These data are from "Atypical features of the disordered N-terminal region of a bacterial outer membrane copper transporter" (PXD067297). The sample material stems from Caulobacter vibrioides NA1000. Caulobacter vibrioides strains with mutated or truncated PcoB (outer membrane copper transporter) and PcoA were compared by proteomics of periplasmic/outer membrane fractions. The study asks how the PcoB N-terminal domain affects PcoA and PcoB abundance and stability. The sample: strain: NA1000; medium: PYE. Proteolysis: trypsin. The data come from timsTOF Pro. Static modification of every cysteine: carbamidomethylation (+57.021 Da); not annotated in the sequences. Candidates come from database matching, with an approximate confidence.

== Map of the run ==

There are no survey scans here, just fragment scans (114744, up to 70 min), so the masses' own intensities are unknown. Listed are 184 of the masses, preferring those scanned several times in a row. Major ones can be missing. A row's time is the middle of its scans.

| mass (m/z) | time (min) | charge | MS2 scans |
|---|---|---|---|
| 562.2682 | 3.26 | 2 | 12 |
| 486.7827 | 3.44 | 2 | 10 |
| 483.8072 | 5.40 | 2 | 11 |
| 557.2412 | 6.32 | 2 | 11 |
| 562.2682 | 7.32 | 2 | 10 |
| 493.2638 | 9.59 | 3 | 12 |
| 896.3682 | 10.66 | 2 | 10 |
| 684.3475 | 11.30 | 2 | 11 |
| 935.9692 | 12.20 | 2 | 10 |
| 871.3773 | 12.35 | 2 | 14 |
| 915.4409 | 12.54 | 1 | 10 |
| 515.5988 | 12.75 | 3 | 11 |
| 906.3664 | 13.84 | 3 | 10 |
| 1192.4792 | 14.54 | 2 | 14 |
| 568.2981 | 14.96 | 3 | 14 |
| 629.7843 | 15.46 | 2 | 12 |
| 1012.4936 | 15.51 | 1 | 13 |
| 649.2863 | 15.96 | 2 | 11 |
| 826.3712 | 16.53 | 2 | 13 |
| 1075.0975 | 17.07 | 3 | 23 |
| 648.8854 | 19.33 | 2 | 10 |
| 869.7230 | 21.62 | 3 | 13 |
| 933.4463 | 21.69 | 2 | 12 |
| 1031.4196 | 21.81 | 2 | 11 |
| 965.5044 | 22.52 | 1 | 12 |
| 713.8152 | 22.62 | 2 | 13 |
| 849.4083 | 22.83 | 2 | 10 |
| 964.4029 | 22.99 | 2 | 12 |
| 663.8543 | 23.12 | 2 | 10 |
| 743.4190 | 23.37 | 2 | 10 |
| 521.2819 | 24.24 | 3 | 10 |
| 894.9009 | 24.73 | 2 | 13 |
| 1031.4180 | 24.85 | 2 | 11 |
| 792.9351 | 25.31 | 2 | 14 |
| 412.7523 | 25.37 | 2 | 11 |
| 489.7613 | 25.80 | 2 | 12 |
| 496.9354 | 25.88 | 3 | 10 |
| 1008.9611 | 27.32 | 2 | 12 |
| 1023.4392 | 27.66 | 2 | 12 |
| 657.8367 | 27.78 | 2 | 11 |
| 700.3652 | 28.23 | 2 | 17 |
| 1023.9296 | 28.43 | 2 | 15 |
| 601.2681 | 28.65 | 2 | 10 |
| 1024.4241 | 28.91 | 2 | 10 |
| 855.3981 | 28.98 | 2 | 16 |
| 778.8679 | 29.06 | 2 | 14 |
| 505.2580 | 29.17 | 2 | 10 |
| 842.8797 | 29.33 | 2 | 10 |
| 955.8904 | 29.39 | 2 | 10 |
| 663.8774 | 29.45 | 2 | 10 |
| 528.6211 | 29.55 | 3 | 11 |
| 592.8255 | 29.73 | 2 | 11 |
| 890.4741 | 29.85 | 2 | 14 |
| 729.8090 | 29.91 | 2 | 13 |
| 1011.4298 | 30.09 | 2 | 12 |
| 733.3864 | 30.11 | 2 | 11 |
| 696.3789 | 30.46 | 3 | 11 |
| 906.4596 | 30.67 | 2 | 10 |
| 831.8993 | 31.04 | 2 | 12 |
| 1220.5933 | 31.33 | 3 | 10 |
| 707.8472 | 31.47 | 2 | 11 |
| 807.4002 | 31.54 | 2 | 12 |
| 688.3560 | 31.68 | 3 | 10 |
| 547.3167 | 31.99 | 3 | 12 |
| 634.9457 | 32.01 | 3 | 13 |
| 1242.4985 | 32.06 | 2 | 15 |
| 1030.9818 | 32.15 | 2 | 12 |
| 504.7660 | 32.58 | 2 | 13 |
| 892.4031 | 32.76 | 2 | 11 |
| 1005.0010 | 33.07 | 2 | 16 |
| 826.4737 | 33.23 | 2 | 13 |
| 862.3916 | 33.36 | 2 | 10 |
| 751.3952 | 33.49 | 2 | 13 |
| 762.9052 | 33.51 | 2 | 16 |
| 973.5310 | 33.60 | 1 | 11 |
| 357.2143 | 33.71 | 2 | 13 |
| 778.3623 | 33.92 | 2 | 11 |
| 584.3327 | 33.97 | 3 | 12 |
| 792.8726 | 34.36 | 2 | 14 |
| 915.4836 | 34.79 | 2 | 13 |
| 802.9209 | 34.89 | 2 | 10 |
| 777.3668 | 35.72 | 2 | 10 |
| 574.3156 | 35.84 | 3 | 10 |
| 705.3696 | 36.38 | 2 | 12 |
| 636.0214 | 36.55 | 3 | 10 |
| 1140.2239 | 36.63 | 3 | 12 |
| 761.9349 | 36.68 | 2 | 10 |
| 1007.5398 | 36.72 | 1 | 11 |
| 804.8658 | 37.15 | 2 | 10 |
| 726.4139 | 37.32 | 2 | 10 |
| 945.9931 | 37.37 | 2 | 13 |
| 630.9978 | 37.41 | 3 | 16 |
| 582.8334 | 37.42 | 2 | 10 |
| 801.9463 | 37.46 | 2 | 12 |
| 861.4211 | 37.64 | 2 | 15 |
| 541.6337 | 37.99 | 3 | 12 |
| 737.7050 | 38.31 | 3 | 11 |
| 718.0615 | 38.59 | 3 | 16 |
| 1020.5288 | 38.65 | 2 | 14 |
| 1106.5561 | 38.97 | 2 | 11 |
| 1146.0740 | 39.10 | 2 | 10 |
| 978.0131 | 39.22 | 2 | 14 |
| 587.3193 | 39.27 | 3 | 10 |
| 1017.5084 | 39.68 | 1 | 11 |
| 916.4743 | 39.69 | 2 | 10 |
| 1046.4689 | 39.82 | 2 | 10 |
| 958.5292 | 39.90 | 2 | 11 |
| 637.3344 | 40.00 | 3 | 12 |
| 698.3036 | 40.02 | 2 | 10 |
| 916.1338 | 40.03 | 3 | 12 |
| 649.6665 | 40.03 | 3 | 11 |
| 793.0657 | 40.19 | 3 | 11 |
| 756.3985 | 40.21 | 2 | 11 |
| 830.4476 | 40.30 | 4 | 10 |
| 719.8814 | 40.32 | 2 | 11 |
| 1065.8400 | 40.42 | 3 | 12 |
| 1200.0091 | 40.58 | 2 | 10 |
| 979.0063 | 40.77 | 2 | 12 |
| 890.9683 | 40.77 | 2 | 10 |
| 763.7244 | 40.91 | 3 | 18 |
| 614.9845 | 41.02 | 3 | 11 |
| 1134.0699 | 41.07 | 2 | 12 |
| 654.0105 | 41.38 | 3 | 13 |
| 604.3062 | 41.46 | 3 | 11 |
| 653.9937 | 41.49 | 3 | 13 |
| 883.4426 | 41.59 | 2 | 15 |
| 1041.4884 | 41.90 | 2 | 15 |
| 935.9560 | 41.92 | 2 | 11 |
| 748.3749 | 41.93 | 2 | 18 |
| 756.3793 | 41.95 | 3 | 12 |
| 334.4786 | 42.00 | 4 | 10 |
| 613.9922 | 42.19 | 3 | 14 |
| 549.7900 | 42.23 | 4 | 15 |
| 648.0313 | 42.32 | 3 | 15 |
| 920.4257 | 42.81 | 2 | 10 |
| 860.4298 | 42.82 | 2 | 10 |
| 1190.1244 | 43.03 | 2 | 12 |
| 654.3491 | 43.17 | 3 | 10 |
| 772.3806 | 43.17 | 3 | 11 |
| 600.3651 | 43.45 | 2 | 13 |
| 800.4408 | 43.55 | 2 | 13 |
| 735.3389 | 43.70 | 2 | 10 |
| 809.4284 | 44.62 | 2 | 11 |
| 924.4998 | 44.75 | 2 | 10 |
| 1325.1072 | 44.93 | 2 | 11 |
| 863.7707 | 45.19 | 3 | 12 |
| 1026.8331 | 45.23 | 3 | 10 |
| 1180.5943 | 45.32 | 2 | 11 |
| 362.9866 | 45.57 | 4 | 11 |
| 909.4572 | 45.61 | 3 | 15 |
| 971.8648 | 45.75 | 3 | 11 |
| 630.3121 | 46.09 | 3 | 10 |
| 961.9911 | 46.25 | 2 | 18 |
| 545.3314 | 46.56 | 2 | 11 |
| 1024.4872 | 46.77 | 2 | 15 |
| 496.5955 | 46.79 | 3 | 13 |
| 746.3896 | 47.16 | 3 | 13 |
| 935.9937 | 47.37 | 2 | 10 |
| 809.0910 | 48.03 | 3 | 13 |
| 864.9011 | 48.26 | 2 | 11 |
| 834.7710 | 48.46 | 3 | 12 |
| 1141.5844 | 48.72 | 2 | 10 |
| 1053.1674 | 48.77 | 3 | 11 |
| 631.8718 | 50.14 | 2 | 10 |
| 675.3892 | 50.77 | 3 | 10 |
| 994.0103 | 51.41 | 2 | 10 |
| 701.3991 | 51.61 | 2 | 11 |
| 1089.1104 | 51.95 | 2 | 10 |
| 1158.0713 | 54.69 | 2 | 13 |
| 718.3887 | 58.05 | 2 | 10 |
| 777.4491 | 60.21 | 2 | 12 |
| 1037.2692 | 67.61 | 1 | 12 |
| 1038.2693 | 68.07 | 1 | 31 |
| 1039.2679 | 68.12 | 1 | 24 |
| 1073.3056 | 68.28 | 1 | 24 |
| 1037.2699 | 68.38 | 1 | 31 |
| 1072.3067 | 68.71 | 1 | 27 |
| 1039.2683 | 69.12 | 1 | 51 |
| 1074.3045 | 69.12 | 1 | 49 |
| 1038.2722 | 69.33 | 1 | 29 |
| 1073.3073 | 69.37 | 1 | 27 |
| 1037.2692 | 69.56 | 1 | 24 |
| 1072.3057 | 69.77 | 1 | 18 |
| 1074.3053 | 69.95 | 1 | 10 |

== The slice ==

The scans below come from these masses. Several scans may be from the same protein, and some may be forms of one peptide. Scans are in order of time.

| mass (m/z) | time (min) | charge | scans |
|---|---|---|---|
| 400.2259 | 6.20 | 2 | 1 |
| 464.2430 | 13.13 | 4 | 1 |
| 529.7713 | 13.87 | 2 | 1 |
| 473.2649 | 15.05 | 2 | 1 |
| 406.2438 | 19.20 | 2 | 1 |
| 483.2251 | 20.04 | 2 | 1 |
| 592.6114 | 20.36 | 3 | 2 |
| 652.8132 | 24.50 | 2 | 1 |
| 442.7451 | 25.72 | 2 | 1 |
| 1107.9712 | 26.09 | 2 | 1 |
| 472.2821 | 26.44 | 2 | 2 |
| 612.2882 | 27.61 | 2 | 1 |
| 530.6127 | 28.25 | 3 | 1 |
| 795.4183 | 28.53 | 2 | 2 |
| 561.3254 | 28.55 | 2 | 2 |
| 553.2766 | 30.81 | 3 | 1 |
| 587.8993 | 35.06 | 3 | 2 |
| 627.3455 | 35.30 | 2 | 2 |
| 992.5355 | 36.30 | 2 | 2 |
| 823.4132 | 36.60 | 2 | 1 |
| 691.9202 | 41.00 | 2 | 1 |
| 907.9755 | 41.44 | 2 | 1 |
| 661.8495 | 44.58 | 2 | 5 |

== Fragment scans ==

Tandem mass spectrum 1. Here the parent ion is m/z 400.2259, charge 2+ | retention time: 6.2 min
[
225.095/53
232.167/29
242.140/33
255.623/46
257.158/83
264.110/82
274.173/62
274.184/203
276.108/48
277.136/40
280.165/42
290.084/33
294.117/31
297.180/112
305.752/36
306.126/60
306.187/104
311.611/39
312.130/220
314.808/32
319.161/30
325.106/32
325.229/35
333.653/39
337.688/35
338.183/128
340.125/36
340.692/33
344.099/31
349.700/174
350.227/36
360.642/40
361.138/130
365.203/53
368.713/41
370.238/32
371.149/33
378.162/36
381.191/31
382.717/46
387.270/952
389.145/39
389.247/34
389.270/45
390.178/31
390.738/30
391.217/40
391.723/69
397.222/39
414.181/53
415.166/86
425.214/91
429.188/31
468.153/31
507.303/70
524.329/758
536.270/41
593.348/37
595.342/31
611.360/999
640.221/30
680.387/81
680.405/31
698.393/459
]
Rank 1: TSSHIVR (0.99)
Protein: Glutamate synthase [NADPH] large chain (gltB, A0A0H3CDU5)
Ions assigned:
mz,ion
274.184,y2+
387.270,y3+
524.329,y4+
611.360,y5+
306.187,y5++
698.393,y6+
349.700,y6++
257.158,y2-NH3+
507.303,y4-NH3+
593.348,y5-H2O+
297.180,y5-H2O++
680.387,y6-H2O+
340.692,y6-H2O++
391.217,p-H2O++
294.117,int. SSH-H2O
312.130,int. SSH
338.183,int. SHI
425.214,int. SSHI

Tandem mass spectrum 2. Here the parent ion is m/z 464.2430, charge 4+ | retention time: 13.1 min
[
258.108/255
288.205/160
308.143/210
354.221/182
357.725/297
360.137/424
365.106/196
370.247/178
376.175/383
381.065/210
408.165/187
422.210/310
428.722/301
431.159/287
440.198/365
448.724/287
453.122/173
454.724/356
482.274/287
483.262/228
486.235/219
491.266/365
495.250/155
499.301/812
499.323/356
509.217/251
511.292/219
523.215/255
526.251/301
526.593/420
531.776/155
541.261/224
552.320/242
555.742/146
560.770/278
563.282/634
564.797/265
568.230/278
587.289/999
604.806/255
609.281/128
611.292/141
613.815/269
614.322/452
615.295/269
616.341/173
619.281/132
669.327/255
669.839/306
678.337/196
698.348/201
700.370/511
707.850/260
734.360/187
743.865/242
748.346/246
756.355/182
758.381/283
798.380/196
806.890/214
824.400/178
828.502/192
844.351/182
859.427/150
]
Rank 1: KIQEETNRPGSDGT(-h2o)ALR (0.85)
Protein: DUF465 domain-containing protein (CCNA_03400, A0A0H3CD62)
Ions assigned:
mz,ion
288.205,y2+
499.301,y5+
614.322,y6+
758.381,y8+
563.282,y11++
613.815,y12++
806.890,y15++
370.247,b3+
422.210,b7++
678.337,b12++
748.346,b14++
482.274,y5-NH3+
604.806,y12-H2O++
798.380,y15-NH3++
611.292,b5-NH3+
491.266,b8-H2O++
669.327,b12-H2O++

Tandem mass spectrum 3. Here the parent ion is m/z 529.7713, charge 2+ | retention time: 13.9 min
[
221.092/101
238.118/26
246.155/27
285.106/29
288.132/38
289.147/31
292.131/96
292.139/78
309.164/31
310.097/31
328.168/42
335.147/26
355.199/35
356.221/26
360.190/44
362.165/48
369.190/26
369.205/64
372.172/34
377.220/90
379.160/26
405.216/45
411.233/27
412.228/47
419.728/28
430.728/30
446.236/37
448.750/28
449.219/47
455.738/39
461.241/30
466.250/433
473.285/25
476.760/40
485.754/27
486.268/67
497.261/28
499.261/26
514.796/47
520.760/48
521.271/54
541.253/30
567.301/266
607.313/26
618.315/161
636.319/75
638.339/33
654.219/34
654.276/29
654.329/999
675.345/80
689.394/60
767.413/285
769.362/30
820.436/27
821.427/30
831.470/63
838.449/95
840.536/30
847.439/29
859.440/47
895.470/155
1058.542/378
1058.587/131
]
Rank 1: YGALSTPHGR (0.99)
Protein: histidine kinase (CCNA_03143, A0A0H3CBI6)
Ions assigned:
mz,ion
466.250,y4+
567.301,y5+
654.329,y6+
767.413,y7+
838.449,y8+
419.728,y8++
895.470,y9+
221.092,b2+
292.131,b3+
405.216,b4+
449.219,y4-NH3+
636.319,y6-H2O+
820.436,y8-H2O+
821.427,y8-NH3+
377.220,a4+
520.760,p-H2O++
292.139,int. PHG

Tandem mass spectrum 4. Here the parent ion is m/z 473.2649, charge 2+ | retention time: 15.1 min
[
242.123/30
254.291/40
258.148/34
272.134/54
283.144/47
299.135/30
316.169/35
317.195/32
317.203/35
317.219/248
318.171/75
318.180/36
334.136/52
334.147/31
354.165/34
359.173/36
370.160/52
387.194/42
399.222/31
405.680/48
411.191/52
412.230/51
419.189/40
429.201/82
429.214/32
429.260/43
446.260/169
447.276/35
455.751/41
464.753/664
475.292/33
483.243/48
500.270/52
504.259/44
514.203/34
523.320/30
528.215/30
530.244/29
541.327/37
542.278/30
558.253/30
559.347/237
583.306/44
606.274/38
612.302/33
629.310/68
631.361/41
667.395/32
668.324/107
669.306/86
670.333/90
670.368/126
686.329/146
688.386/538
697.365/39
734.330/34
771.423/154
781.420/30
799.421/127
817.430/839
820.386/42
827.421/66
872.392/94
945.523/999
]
Rank 1: KEEIEGLK (0.99)
Protein: DUF465 domain-containing protein (CCNA_03400, A0A0H3CD62)
Ions assigned:
mz,ion
317.219,y3+
446.260,y4+
559.347,y5+
688.386,y6+
817.430,y7+
258.148,b2+
387.194,b3+
500.270,b4+
629.310,b5+
686.329,b6+
799.421,b7+
541.327,y5-H2O+
670.368,y6-H2O+
370.160,b3-NH3+
483.243,b4-NH3+
242.123,b4-NH3++
668.324,b6-H2O+
669.306,b6-NH3+
781.420,b7-H2O+
771.423,a7+
464.753,p-NH3++
945.523,p+
429.201,int. EIEG

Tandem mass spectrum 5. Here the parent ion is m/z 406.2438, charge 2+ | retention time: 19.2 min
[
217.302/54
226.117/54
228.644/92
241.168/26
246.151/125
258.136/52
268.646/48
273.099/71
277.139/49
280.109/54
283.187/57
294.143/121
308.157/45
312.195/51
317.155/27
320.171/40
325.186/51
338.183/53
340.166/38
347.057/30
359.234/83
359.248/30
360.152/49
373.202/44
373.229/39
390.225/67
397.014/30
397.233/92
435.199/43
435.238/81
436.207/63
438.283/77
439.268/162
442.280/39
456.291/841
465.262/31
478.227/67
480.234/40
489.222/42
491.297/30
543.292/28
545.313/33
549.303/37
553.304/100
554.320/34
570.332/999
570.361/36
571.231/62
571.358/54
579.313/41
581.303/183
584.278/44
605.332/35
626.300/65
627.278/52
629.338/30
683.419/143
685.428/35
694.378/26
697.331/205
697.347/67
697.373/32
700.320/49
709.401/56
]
Rank 1: QINPIAR (0.99)
Protein: Glutamate synthase [NADPH] large chain (gltB, A0A0H3CDU5)
Ions assigned:
mz,ion
246.151,y2+
359.234,y3+
456.291,y4+
570.332,y5+
683.419,y6+
439.268,y4-NH3+
553.304,y5-NH3+
338.183,b3-H2O+
435.238,b4-H2O+
549.303,b5-NH3+
397.233,p-H2O++
325.186,int. INP

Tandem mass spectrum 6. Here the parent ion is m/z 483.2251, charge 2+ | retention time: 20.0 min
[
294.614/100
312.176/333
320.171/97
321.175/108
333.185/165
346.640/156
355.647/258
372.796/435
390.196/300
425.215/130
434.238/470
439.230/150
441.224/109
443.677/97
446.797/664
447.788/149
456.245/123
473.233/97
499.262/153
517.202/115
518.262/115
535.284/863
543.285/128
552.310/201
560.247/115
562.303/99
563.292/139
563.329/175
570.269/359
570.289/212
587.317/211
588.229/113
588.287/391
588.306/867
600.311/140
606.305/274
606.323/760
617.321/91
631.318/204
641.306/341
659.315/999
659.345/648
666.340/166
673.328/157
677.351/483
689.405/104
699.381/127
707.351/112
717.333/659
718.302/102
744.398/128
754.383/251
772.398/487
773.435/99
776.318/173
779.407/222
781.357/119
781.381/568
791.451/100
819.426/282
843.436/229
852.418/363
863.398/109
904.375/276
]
Rank 1: TFEFEHR (0.70)
Protein: histidine kinase (CCNA_03143, A0A0H3CBI6), if the peptide is right
Ions assigned:
mz,ion
312.176,y2+
441.224,y3+
588.287,y4+
717.333,y5+
570.269,y4-H2O+
Looks chimeric with: VHTSYALAATTTGR [z=3] - b4+ 425.215, y4+ 434.238, y5+ 535.284, y6+ 606.323, b6+ 659.315, b7+ 772.398, b8+ 843.436

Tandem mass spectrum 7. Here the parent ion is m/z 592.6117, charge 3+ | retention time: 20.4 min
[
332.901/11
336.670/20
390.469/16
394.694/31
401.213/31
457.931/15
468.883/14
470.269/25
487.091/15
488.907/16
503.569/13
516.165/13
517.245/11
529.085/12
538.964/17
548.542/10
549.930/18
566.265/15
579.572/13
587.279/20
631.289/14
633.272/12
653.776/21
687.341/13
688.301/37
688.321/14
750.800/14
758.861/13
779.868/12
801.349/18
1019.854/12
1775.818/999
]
Rank 1: EALRPFCDDRDPER (0.90)
Protein: histidine kinase (CCNA_03143, A0A0H3CBI6)
Ions assigned:
mz,ion
401.213,y3+
336.670,y5++
653.776,y10++
470.269,b4+
688.301,b11++
801.349,b13++

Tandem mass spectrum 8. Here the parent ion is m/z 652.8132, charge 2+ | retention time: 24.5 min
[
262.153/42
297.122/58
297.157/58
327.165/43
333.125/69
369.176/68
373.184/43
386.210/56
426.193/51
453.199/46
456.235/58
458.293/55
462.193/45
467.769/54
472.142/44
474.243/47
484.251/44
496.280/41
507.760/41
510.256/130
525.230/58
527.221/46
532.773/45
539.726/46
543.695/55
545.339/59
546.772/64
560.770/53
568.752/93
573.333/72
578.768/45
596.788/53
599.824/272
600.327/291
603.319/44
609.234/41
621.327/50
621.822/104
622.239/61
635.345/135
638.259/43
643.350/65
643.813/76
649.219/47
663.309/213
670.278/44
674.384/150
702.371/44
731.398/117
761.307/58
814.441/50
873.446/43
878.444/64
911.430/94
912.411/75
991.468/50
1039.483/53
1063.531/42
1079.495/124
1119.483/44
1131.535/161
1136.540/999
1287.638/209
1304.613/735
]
Rank 1: no reliable match

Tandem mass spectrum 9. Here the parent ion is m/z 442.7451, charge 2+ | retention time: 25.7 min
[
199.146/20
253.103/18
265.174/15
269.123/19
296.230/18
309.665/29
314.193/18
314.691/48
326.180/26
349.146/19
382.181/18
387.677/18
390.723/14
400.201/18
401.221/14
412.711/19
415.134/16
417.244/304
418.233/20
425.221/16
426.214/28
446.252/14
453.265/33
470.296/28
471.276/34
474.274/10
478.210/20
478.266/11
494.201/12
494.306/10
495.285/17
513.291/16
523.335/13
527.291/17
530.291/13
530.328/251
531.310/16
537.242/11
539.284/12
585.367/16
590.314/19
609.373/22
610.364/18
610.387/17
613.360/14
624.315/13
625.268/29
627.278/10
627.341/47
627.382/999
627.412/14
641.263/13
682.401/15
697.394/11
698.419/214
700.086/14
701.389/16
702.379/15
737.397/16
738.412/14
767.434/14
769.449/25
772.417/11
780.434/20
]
Rank 1: DAAPLLER (0.99)
Protein: Glutamate synthase [NADPH] large chain (gltB, A0A0H3CDU5)
Ions assigned:
mz,ion
417.244,y3+
530.328,y4+
627.382,y5+
314.193,y5++
698.419,y6+
769.449,y7+
609.373,y5-H2O+

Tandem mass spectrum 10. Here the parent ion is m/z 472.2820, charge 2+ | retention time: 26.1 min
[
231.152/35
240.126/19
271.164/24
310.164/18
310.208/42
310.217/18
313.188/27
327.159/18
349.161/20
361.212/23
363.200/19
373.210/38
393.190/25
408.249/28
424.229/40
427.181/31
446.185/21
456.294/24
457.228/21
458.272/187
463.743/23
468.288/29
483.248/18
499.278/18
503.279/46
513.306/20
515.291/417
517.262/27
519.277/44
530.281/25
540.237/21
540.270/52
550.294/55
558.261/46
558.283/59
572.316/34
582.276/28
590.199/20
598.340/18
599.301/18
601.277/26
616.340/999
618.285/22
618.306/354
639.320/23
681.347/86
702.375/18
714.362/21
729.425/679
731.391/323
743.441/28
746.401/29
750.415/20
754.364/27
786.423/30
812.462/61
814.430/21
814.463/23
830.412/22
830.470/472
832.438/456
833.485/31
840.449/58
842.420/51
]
Rank 1: ITITGPSVR (0.99)
Protein: histidine kinase (CCNA_03143, A0A0H3CBI6)
Ions assigned:
mz,ion
458.272,y4+
515.291,y5+
616.340,y6+
729.425,y7+
830.470,y8+
812.462,y8-H2O+
468.288,b5-H2O+
373.210,int. TITG
Looks chimeric with: ITIDDIQK [z=2] - y4+ 503.279, y5+ 618.306, y6+ 731.391, y7+ 832.438

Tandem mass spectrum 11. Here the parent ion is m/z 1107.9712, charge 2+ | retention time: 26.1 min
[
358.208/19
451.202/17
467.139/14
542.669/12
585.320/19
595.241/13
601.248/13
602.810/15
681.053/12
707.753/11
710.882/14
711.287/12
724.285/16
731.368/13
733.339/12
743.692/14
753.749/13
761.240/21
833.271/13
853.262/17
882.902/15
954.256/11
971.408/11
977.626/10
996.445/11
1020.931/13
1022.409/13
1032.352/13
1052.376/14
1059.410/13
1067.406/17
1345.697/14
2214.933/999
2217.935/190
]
Rank 1: (pyro)-QCHSNTCPVGVCTQDEALR (0.60)
Protein: Glutamate synthase [NADPH] large chain (gltB, A0A0H3CDU5), if the peptide is right
Ions assigned:
mz,ion
731.368,y6+
1067.406,b9+
1020.931,b18++
853.262,b7-H2O+
2214.933,p+

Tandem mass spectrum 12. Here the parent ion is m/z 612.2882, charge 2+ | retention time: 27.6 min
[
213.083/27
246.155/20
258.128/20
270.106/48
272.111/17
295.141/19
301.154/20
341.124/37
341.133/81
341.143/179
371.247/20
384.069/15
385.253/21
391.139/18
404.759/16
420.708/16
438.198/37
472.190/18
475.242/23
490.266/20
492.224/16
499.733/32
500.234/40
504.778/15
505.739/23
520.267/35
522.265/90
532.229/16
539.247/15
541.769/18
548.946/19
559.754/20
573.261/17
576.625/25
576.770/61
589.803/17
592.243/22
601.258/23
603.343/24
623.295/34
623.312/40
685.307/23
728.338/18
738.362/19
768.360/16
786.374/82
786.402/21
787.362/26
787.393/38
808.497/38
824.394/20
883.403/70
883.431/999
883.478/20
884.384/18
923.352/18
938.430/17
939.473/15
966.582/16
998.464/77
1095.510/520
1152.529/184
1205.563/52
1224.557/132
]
Rank 1: AGPDPYTFEAR (0.99)
Protein: histidine kinase (CCNA_03143, A0A0H3CBI6)
Ions assigned:
mz,ion
246.155,y2+
522.265,y4+
623.312,y5+
786.374,y6+
883.431,y7+
998.464,y8+
499.733,y8++
1095.510,y9+
1152.529,y10+
576.770,y10++
341.143,b4+
438.198,b5+
601.258,b6+
768.360,y6-H2O+
539.247,y9-H2O++
270.106,int. GPD
500.234,y8++ M+1

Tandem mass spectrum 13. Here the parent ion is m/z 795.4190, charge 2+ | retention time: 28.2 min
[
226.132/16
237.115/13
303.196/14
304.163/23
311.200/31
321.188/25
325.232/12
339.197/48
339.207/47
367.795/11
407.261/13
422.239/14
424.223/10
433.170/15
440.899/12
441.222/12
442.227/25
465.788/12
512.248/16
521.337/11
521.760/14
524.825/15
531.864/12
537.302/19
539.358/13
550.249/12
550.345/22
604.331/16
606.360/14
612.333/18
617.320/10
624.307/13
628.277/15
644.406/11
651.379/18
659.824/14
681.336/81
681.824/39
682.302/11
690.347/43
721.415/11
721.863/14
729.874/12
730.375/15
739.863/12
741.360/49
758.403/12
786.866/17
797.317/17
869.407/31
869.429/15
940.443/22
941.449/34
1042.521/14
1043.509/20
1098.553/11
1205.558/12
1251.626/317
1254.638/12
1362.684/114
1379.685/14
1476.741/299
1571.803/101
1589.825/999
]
Rank 1: LPQPLTAEEAVHER (0.99)
Protein: Glutamate synthase [NADPH] large chain (gltB, A0A0H3CDU5)
Ions assigned:
mz,ion
304.163,y2+
441.222,y3+
869.407,y7+
940.443,y8+
1251.626,y11+
1379.685,y12+
690.347,y12++
1476.741,y13+
339.207,b3+
721.415,b7+
512.248,y9-H2O++
617.320,y11-H2O++
681.336,y12-H2O++
681.824,y12-NH3++
729.874,y13-H2O++
321.188,b3-H2O+
1589.825,p+
537.302,int. PQPLT
730.375,y13-H2O++ M+1

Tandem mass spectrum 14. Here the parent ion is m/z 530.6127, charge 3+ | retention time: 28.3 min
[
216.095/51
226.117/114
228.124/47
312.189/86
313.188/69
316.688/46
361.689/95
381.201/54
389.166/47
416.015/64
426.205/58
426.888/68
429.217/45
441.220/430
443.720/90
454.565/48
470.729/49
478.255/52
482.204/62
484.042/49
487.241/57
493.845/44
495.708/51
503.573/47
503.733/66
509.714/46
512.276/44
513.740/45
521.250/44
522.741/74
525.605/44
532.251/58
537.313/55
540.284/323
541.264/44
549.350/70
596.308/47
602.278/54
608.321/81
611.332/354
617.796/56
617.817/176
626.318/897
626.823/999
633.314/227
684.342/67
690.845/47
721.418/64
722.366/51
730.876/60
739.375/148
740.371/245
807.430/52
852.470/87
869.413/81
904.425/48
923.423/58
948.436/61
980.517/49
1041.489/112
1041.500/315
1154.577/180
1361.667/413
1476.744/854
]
The same neutral mass as scan 13, at another charge and at about the same time. Shared peaks include scan 13's b7+, y3+, y7+ and y13+.
Rank 1: LPQPLTAEEAVHER (0.99)
Protein: Glutamate synthase [NADPH] large chain (gltB, A0A0H3CDU5)
Ions assigned:
mz,ion
441.220,y3+
540.284,y4+
611.332,y5+
740.371,y6+
869.413,y7+
470.729,y8++
1041.500,y9+
521.250,y9++
1154.577,y10+
626.318,y11++
1476.744,y13+
549.350,b5+
721.418,b7+
722.366,y6-H2O+
361.689,y6-H2O++
426.205,y7-H2O++
923.423,y8-NH3+
617.817,y11-NH3++
1361.667,y12-H2O+
226.117,int. PQ
312.189,int. PLT
626.823,y11++ M+1

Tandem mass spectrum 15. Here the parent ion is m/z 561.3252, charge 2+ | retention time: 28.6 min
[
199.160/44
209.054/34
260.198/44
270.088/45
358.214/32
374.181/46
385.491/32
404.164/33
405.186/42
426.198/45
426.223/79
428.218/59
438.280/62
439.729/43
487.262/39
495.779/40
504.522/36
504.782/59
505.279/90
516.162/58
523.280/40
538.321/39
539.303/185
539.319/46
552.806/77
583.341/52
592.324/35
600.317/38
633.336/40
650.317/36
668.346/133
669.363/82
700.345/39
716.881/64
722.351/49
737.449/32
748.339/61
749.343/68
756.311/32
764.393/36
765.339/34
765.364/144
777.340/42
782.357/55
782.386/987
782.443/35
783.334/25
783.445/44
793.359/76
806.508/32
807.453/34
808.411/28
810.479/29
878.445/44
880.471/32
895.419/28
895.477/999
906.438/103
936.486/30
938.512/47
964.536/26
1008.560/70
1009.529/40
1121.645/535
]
Rank 1: LLINELNHR (0.99)
Protein: histidine kinase (CCNA_03143, A0A0H3CBI6)
Ions assigned:
mz,ion
426.223,y3+
539.303,y4+
668.346,y5+
782.386,y6+
895.477,y7+
1008.560,y8+
504.782,y8++
583.341,b5+
810.479,b7+
764.393,y6-H2O+
765.364,y6-NH3+
878.445,y7-NH3+
439.729,y7-NH3++
495.779,y8-H2O++
552.806,p-NH3++
1121.645,p+

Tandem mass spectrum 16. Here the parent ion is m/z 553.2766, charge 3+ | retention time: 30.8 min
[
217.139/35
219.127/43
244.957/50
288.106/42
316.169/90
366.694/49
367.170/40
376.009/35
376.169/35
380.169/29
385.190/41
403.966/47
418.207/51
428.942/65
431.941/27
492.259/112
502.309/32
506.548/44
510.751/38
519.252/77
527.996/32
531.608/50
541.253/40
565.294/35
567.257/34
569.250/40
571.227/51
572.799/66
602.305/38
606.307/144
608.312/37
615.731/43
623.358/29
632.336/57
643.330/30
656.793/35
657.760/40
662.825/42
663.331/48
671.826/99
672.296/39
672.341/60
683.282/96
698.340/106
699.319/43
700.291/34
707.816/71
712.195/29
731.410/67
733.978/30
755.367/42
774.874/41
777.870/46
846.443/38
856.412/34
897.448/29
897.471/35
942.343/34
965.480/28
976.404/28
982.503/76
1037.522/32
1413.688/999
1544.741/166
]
Rank 1: LMAMSAAHNVLTNER (0.99)
Protein: histidine kinase (CCNA_03143, A0A0H3CBI6)
Ions assigned:
mz,ion
418.207,y3+
519.252,y4+
632.336,y5+
731.410,y6+
982.503,y8+
606.307,y11++
671.826,y12++
1413.688,y13+
1544.741,y14+
316.169,b3+
965.480,y8-NH3+
662.825,y12-H2O++
698.340,y13-H2O++
217.139,a2+
367.170,int. SAAH
663.331,y12-H2O++ M+1

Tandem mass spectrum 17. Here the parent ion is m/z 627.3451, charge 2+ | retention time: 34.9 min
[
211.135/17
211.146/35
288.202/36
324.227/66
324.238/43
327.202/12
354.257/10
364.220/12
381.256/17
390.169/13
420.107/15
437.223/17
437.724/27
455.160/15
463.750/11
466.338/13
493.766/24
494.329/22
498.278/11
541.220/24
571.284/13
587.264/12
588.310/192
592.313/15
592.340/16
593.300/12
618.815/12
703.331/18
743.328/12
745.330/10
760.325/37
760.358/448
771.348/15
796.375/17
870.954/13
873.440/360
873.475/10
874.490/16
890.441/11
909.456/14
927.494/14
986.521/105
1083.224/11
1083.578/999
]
Rank 1: AVPLIGDNGEIR (0.99)
Protein: histidine kinase (CCNA_03143, A0A0H3CBI6)
Ions assigned:
mz,ion
288.202,y2+
588.310,y5+
703.331,y6+
760.358,y7+
873.440,y8+
437.223,y8++
986.521,y9+
493.766,y9++
1083.578,y10+
494.329,b5+
571.284,y5-NH3+
743.328,y7-NH3+
466.338,a5+
324.227,int. PLI

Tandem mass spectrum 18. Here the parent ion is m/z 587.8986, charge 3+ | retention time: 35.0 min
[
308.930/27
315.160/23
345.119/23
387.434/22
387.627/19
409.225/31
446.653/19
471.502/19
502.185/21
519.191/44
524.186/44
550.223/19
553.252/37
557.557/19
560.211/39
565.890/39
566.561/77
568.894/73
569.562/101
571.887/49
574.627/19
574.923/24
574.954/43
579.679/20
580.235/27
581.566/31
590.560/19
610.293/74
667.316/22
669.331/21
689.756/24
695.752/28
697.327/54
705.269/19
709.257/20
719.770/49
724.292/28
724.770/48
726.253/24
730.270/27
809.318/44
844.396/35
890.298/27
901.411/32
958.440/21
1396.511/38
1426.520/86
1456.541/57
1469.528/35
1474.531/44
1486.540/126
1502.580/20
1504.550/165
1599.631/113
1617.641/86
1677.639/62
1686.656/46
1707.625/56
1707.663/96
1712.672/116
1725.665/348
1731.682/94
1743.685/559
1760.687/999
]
Rank 1: unidentified

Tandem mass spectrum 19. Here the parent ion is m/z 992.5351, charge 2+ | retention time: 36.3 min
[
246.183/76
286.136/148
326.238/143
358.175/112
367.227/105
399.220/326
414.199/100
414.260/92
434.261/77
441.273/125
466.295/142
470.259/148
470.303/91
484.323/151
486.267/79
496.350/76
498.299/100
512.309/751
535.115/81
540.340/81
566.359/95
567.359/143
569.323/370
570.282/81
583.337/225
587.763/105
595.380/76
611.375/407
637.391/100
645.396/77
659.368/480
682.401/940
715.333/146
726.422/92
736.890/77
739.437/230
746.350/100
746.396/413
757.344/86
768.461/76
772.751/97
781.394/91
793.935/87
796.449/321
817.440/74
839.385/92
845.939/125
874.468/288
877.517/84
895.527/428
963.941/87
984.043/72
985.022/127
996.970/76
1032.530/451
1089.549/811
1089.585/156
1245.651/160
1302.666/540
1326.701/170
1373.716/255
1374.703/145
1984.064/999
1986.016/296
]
Rank 1: ADVILVAGGVGGTGASPQTSVK (0.99)
Protein: Glutamate synthase [NADPH] large chain (gltB, A0A0H3CDU5)
Ions assigned:
mz,ion
246.183,y2+
434.261,y4+
659.368,y6+
746.396,y7+
817.440,y8+
874.468,y9+
1032.530,y11+
1089.549,y12+
1245.651,y14+
1302.666,y15+
1373.716,y16+
736.890,y17++
286.136,b3+
399.220,b4+
512.309,b5+
611.375,b6+
682.401,b7+
739.437,b8+
796.449,b9+
895.527,b10+
877.517,b10-H2O+
768.461,a9+
984.043,p-NH3++
1984.064,p+
414.199,int. SPQT
441.273,int. DVIL

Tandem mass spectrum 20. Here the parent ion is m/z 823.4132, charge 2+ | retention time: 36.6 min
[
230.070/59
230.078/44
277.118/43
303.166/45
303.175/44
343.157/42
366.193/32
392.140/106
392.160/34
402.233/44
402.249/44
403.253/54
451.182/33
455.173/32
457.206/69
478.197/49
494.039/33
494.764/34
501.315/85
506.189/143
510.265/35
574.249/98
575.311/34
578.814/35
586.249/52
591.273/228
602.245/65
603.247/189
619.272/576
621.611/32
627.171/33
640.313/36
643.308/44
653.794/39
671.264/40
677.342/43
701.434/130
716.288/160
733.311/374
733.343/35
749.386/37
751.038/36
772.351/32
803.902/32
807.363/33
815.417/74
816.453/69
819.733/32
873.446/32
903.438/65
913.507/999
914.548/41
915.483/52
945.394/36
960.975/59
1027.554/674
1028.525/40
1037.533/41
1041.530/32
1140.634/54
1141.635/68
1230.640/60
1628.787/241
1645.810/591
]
Rank 1: FEDNINPDSIVVQR (0.99)
Protein: Glutamate synthase [NADPH] large chain (gltB, A0A0H3CDU5)
Ions assigned:
mz,ion
303.175,y2+
402.249,y3+
501.315,y4+
701.434,y6+
816.453,y7+
913.507,y8+
1027.554,y9+
1140.634,y10+
277.118,b2+
392.140,b3+
506.189,b4+
619.272,b5+
733.311,b6+
945.394,b8+
602.245,b5-NH3+
716.288,b6-NH3+
591.273,a5+
1645.810,p+
230.078,int. DN
457.206,int. DNIN
1141.635,y10+ M+1

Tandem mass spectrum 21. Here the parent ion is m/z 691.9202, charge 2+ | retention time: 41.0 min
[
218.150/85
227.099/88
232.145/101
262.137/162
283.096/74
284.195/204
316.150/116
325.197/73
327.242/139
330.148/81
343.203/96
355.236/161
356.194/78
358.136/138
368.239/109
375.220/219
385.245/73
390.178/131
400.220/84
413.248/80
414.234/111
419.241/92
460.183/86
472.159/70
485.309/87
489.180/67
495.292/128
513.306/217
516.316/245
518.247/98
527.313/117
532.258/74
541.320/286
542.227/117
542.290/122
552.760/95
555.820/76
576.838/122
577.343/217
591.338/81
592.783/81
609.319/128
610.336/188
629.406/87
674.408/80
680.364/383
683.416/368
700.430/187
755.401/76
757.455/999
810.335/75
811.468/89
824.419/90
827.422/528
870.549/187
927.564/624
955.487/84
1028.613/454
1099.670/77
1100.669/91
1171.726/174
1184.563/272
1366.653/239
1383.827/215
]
Rank 1: LVAATGIGAIAAGVAK (0.99)
Protein: Glutamate synthase [NADPH] large chain (gltB, A0A0H3CDU5)
Ions assigned:
mz,ion
218.150,y2+
516.316,y6+
629.406,y7+
700.430,y8+
757.455,y9+
870.549,y10+
927.564,y11+
1028.613,y12+
284.195,b3+
355.236,b4+
513.306,b6+
683.416,b8+
541.320,y13-H2O++
576.838,y14-H2O++
577.343,y14-NH3++
495.292,b6-H2O+
327.242,a4+
485.309,a6+

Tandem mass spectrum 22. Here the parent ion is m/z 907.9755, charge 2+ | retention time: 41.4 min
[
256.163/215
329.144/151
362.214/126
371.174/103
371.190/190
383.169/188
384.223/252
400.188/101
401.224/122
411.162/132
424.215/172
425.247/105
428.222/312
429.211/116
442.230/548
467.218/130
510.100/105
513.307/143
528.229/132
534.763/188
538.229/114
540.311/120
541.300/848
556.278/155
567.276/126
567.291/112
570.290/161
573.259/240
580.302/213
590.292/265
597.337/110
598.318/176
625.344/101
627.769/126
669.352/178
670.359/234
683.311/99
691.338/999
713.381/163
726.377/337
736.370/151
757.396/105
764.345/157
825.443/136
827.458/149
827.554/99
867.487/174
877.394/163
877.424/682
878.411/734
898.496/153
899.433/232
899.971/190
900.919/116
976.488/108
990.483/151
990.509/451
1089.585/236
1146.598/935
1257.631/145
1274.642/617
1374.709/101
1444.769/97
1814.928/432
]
Rank 1: AAIDAVQGVLWTNNASGK (0.99)
Protein: histidine kinase (CCNA_03143, A0A0H3CBI6)
Ions assigned:
mz,ion
590.292,y6+
691.338,y7+
877.424,y8+
990.509,y9+
1089.585,y10+
1146.598,y11+
1274.642,y12+
1444.769,y14+
256.163,b3+
371.190,b4+
442.230,b5+
541.300,b6+
669.352,b7+
726.377,b8+
825.443,b9+
573.259,y6-NH3+
1257.631,y12-NH3+
424.215,b5-H2O+
513.307,a6+
384.223,int. VQGV

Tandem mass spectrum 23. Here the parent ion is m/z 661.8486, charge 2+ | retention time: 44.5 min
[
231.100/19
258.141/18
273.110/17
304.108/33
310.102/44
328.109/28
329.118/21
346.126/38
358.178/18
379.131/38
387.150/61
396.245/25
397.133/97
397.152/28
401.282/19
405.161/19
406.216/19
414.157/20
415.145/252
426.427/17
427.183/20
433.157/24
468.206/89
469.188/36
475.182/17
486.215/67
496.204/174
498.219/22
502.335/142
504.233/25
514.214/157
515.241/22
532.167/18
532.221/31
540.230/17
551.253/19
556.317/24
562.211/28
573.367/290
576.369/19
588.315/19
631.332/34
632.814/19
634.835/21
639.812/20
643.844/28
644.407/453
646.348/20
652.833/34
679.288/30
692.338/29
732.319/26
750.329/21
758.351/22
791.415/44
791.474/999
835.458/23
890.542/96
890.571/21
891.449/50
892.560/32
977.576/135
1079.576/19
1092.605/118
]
Rank 1: ETDSVFAATLLR (0.99)
Protein: Glutamate synthase [NADPH] large chain (gltB, A0A0H3CDU5)
Ions assigned:
mz,ion
401.282,y3+
502.335,y4+
573.367,y5+
644.407,y6+
791.474,y7+
396.245,y7++
890.542,y8+
977.576,y9+
1092.605,y10+
231.100,b2+
346.126,b3+
433.157,b4+
532.221,b5+
679.288,b6+
750.329,b7+
588.315,y11-H2O++
328.109,b3-H2O+
415.145,b4-H2O+
514.214,b5-H2O+
732.319,b7-H2O+
405.161,a4+
504.233,a5+
652.833,p-H2O++

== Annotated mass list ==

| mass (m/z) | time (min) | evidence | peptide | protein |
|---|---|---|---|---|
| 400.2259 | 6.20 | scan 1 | TSSHIVR | gltB |
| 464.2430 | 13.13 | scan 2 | KIQEETNRPGSDGT(-h2o)ALR | DUF465 domain-containing protein (A0A0H3CD62) |
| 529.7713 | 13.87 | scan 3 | YGALSTPHGR | histidine kinase (A0A0H3CBI6) |
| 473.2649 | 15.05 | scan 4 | KEEIEGLK | DUF465 domain-containing protein (A0A0H3CD62) |
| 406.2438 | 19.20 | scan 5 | QINPIAR | gltB |
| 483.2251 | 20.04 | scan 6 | TFEFEHR (uncertain) | histidine kinase (A0A0H3CBI6), if the peptide is right |
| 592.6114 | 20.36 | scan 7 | EALRPFCDDRDPER | histidine kinase (A0A0H3CBI6) |
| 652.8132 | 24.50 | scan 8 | not assigned | - |
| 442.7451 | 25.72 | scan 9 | DAAPLLER | gltB |
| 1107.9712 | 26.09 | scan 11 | (pyro)-QCHSNTCPVGVCTQDEALR (uncertain) | gltB, if the peptide is right |
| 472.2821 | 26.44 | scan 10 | ITITGPSVR | histidine kinase (A0A0H3CBI6) |
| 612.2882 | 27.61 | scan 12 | AGPDPYTFEAR | histidine kinase (A0A0H3CBI6) |
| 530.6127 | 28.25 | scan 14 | LPQPLTAEEAVHER | gltB |
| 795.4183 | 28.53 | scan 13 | LPQPLTAEEAVHER | gltB |
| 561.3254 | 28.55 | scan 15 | LLINELNHR | histidine kinase (A0A0H3CBI6) |
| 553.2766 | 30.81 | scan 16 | LMAMSAAHNVLTNER | histidine kinase (A0A0H3CBI6) |
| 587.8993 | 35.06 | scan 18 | not assigned | - |
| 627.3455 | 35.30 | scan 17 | AVPLIGDNGEIR | histidine kinase (A0A0H3CBI6) |
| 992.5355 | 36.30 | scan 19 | ADVILVAGGVGGTGASPQTSVK | gltB |
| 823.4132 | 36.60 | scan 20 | FEDNINPDSIVVQR | gltB |
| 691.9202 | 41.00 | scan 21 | LVAATGIGAIAAGVAK | gltB |
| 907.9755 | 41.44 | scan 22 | AAIDAVQGVLWTNNASGK | histidine kinase (A0A0H3CBI6) |
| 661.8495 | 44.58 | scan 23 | ETDSVFAATLLR | gltB |

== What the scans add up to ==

- Scans 1, 5, 9, 13, 14, 19, 20, 21 and 23: 8 peptides of Glutamate synthase [NADPH] large chain (gltB, A0A0H3CDU5). These scans cover residues 1018-1024, 1029-1044, 1047-1068, 1247-1254, 1275-1281, 1429-1442, 1462-1473 and 1494-1507 of its 1508 residues. Scan 11 may belong here too.
- Scans 2 and 4: 2 peptides of DUF465 domain-containing protein (CCNA_03400, A0A0H3CD62). These scans cover residues 20-36 and 46-53 of its 57 residues.
- Scans 3, 7, 10, 12, 15, 16, 17 and 22: 8 peptides of histidine kinase (CCNA_03143, A0A0H3CBI6). These scans cover residues 139-156, 226-237, 327-337, 384-392, 425-439, 451-473 and 496-505 of its 589 residues. Scan 6 may belong here too.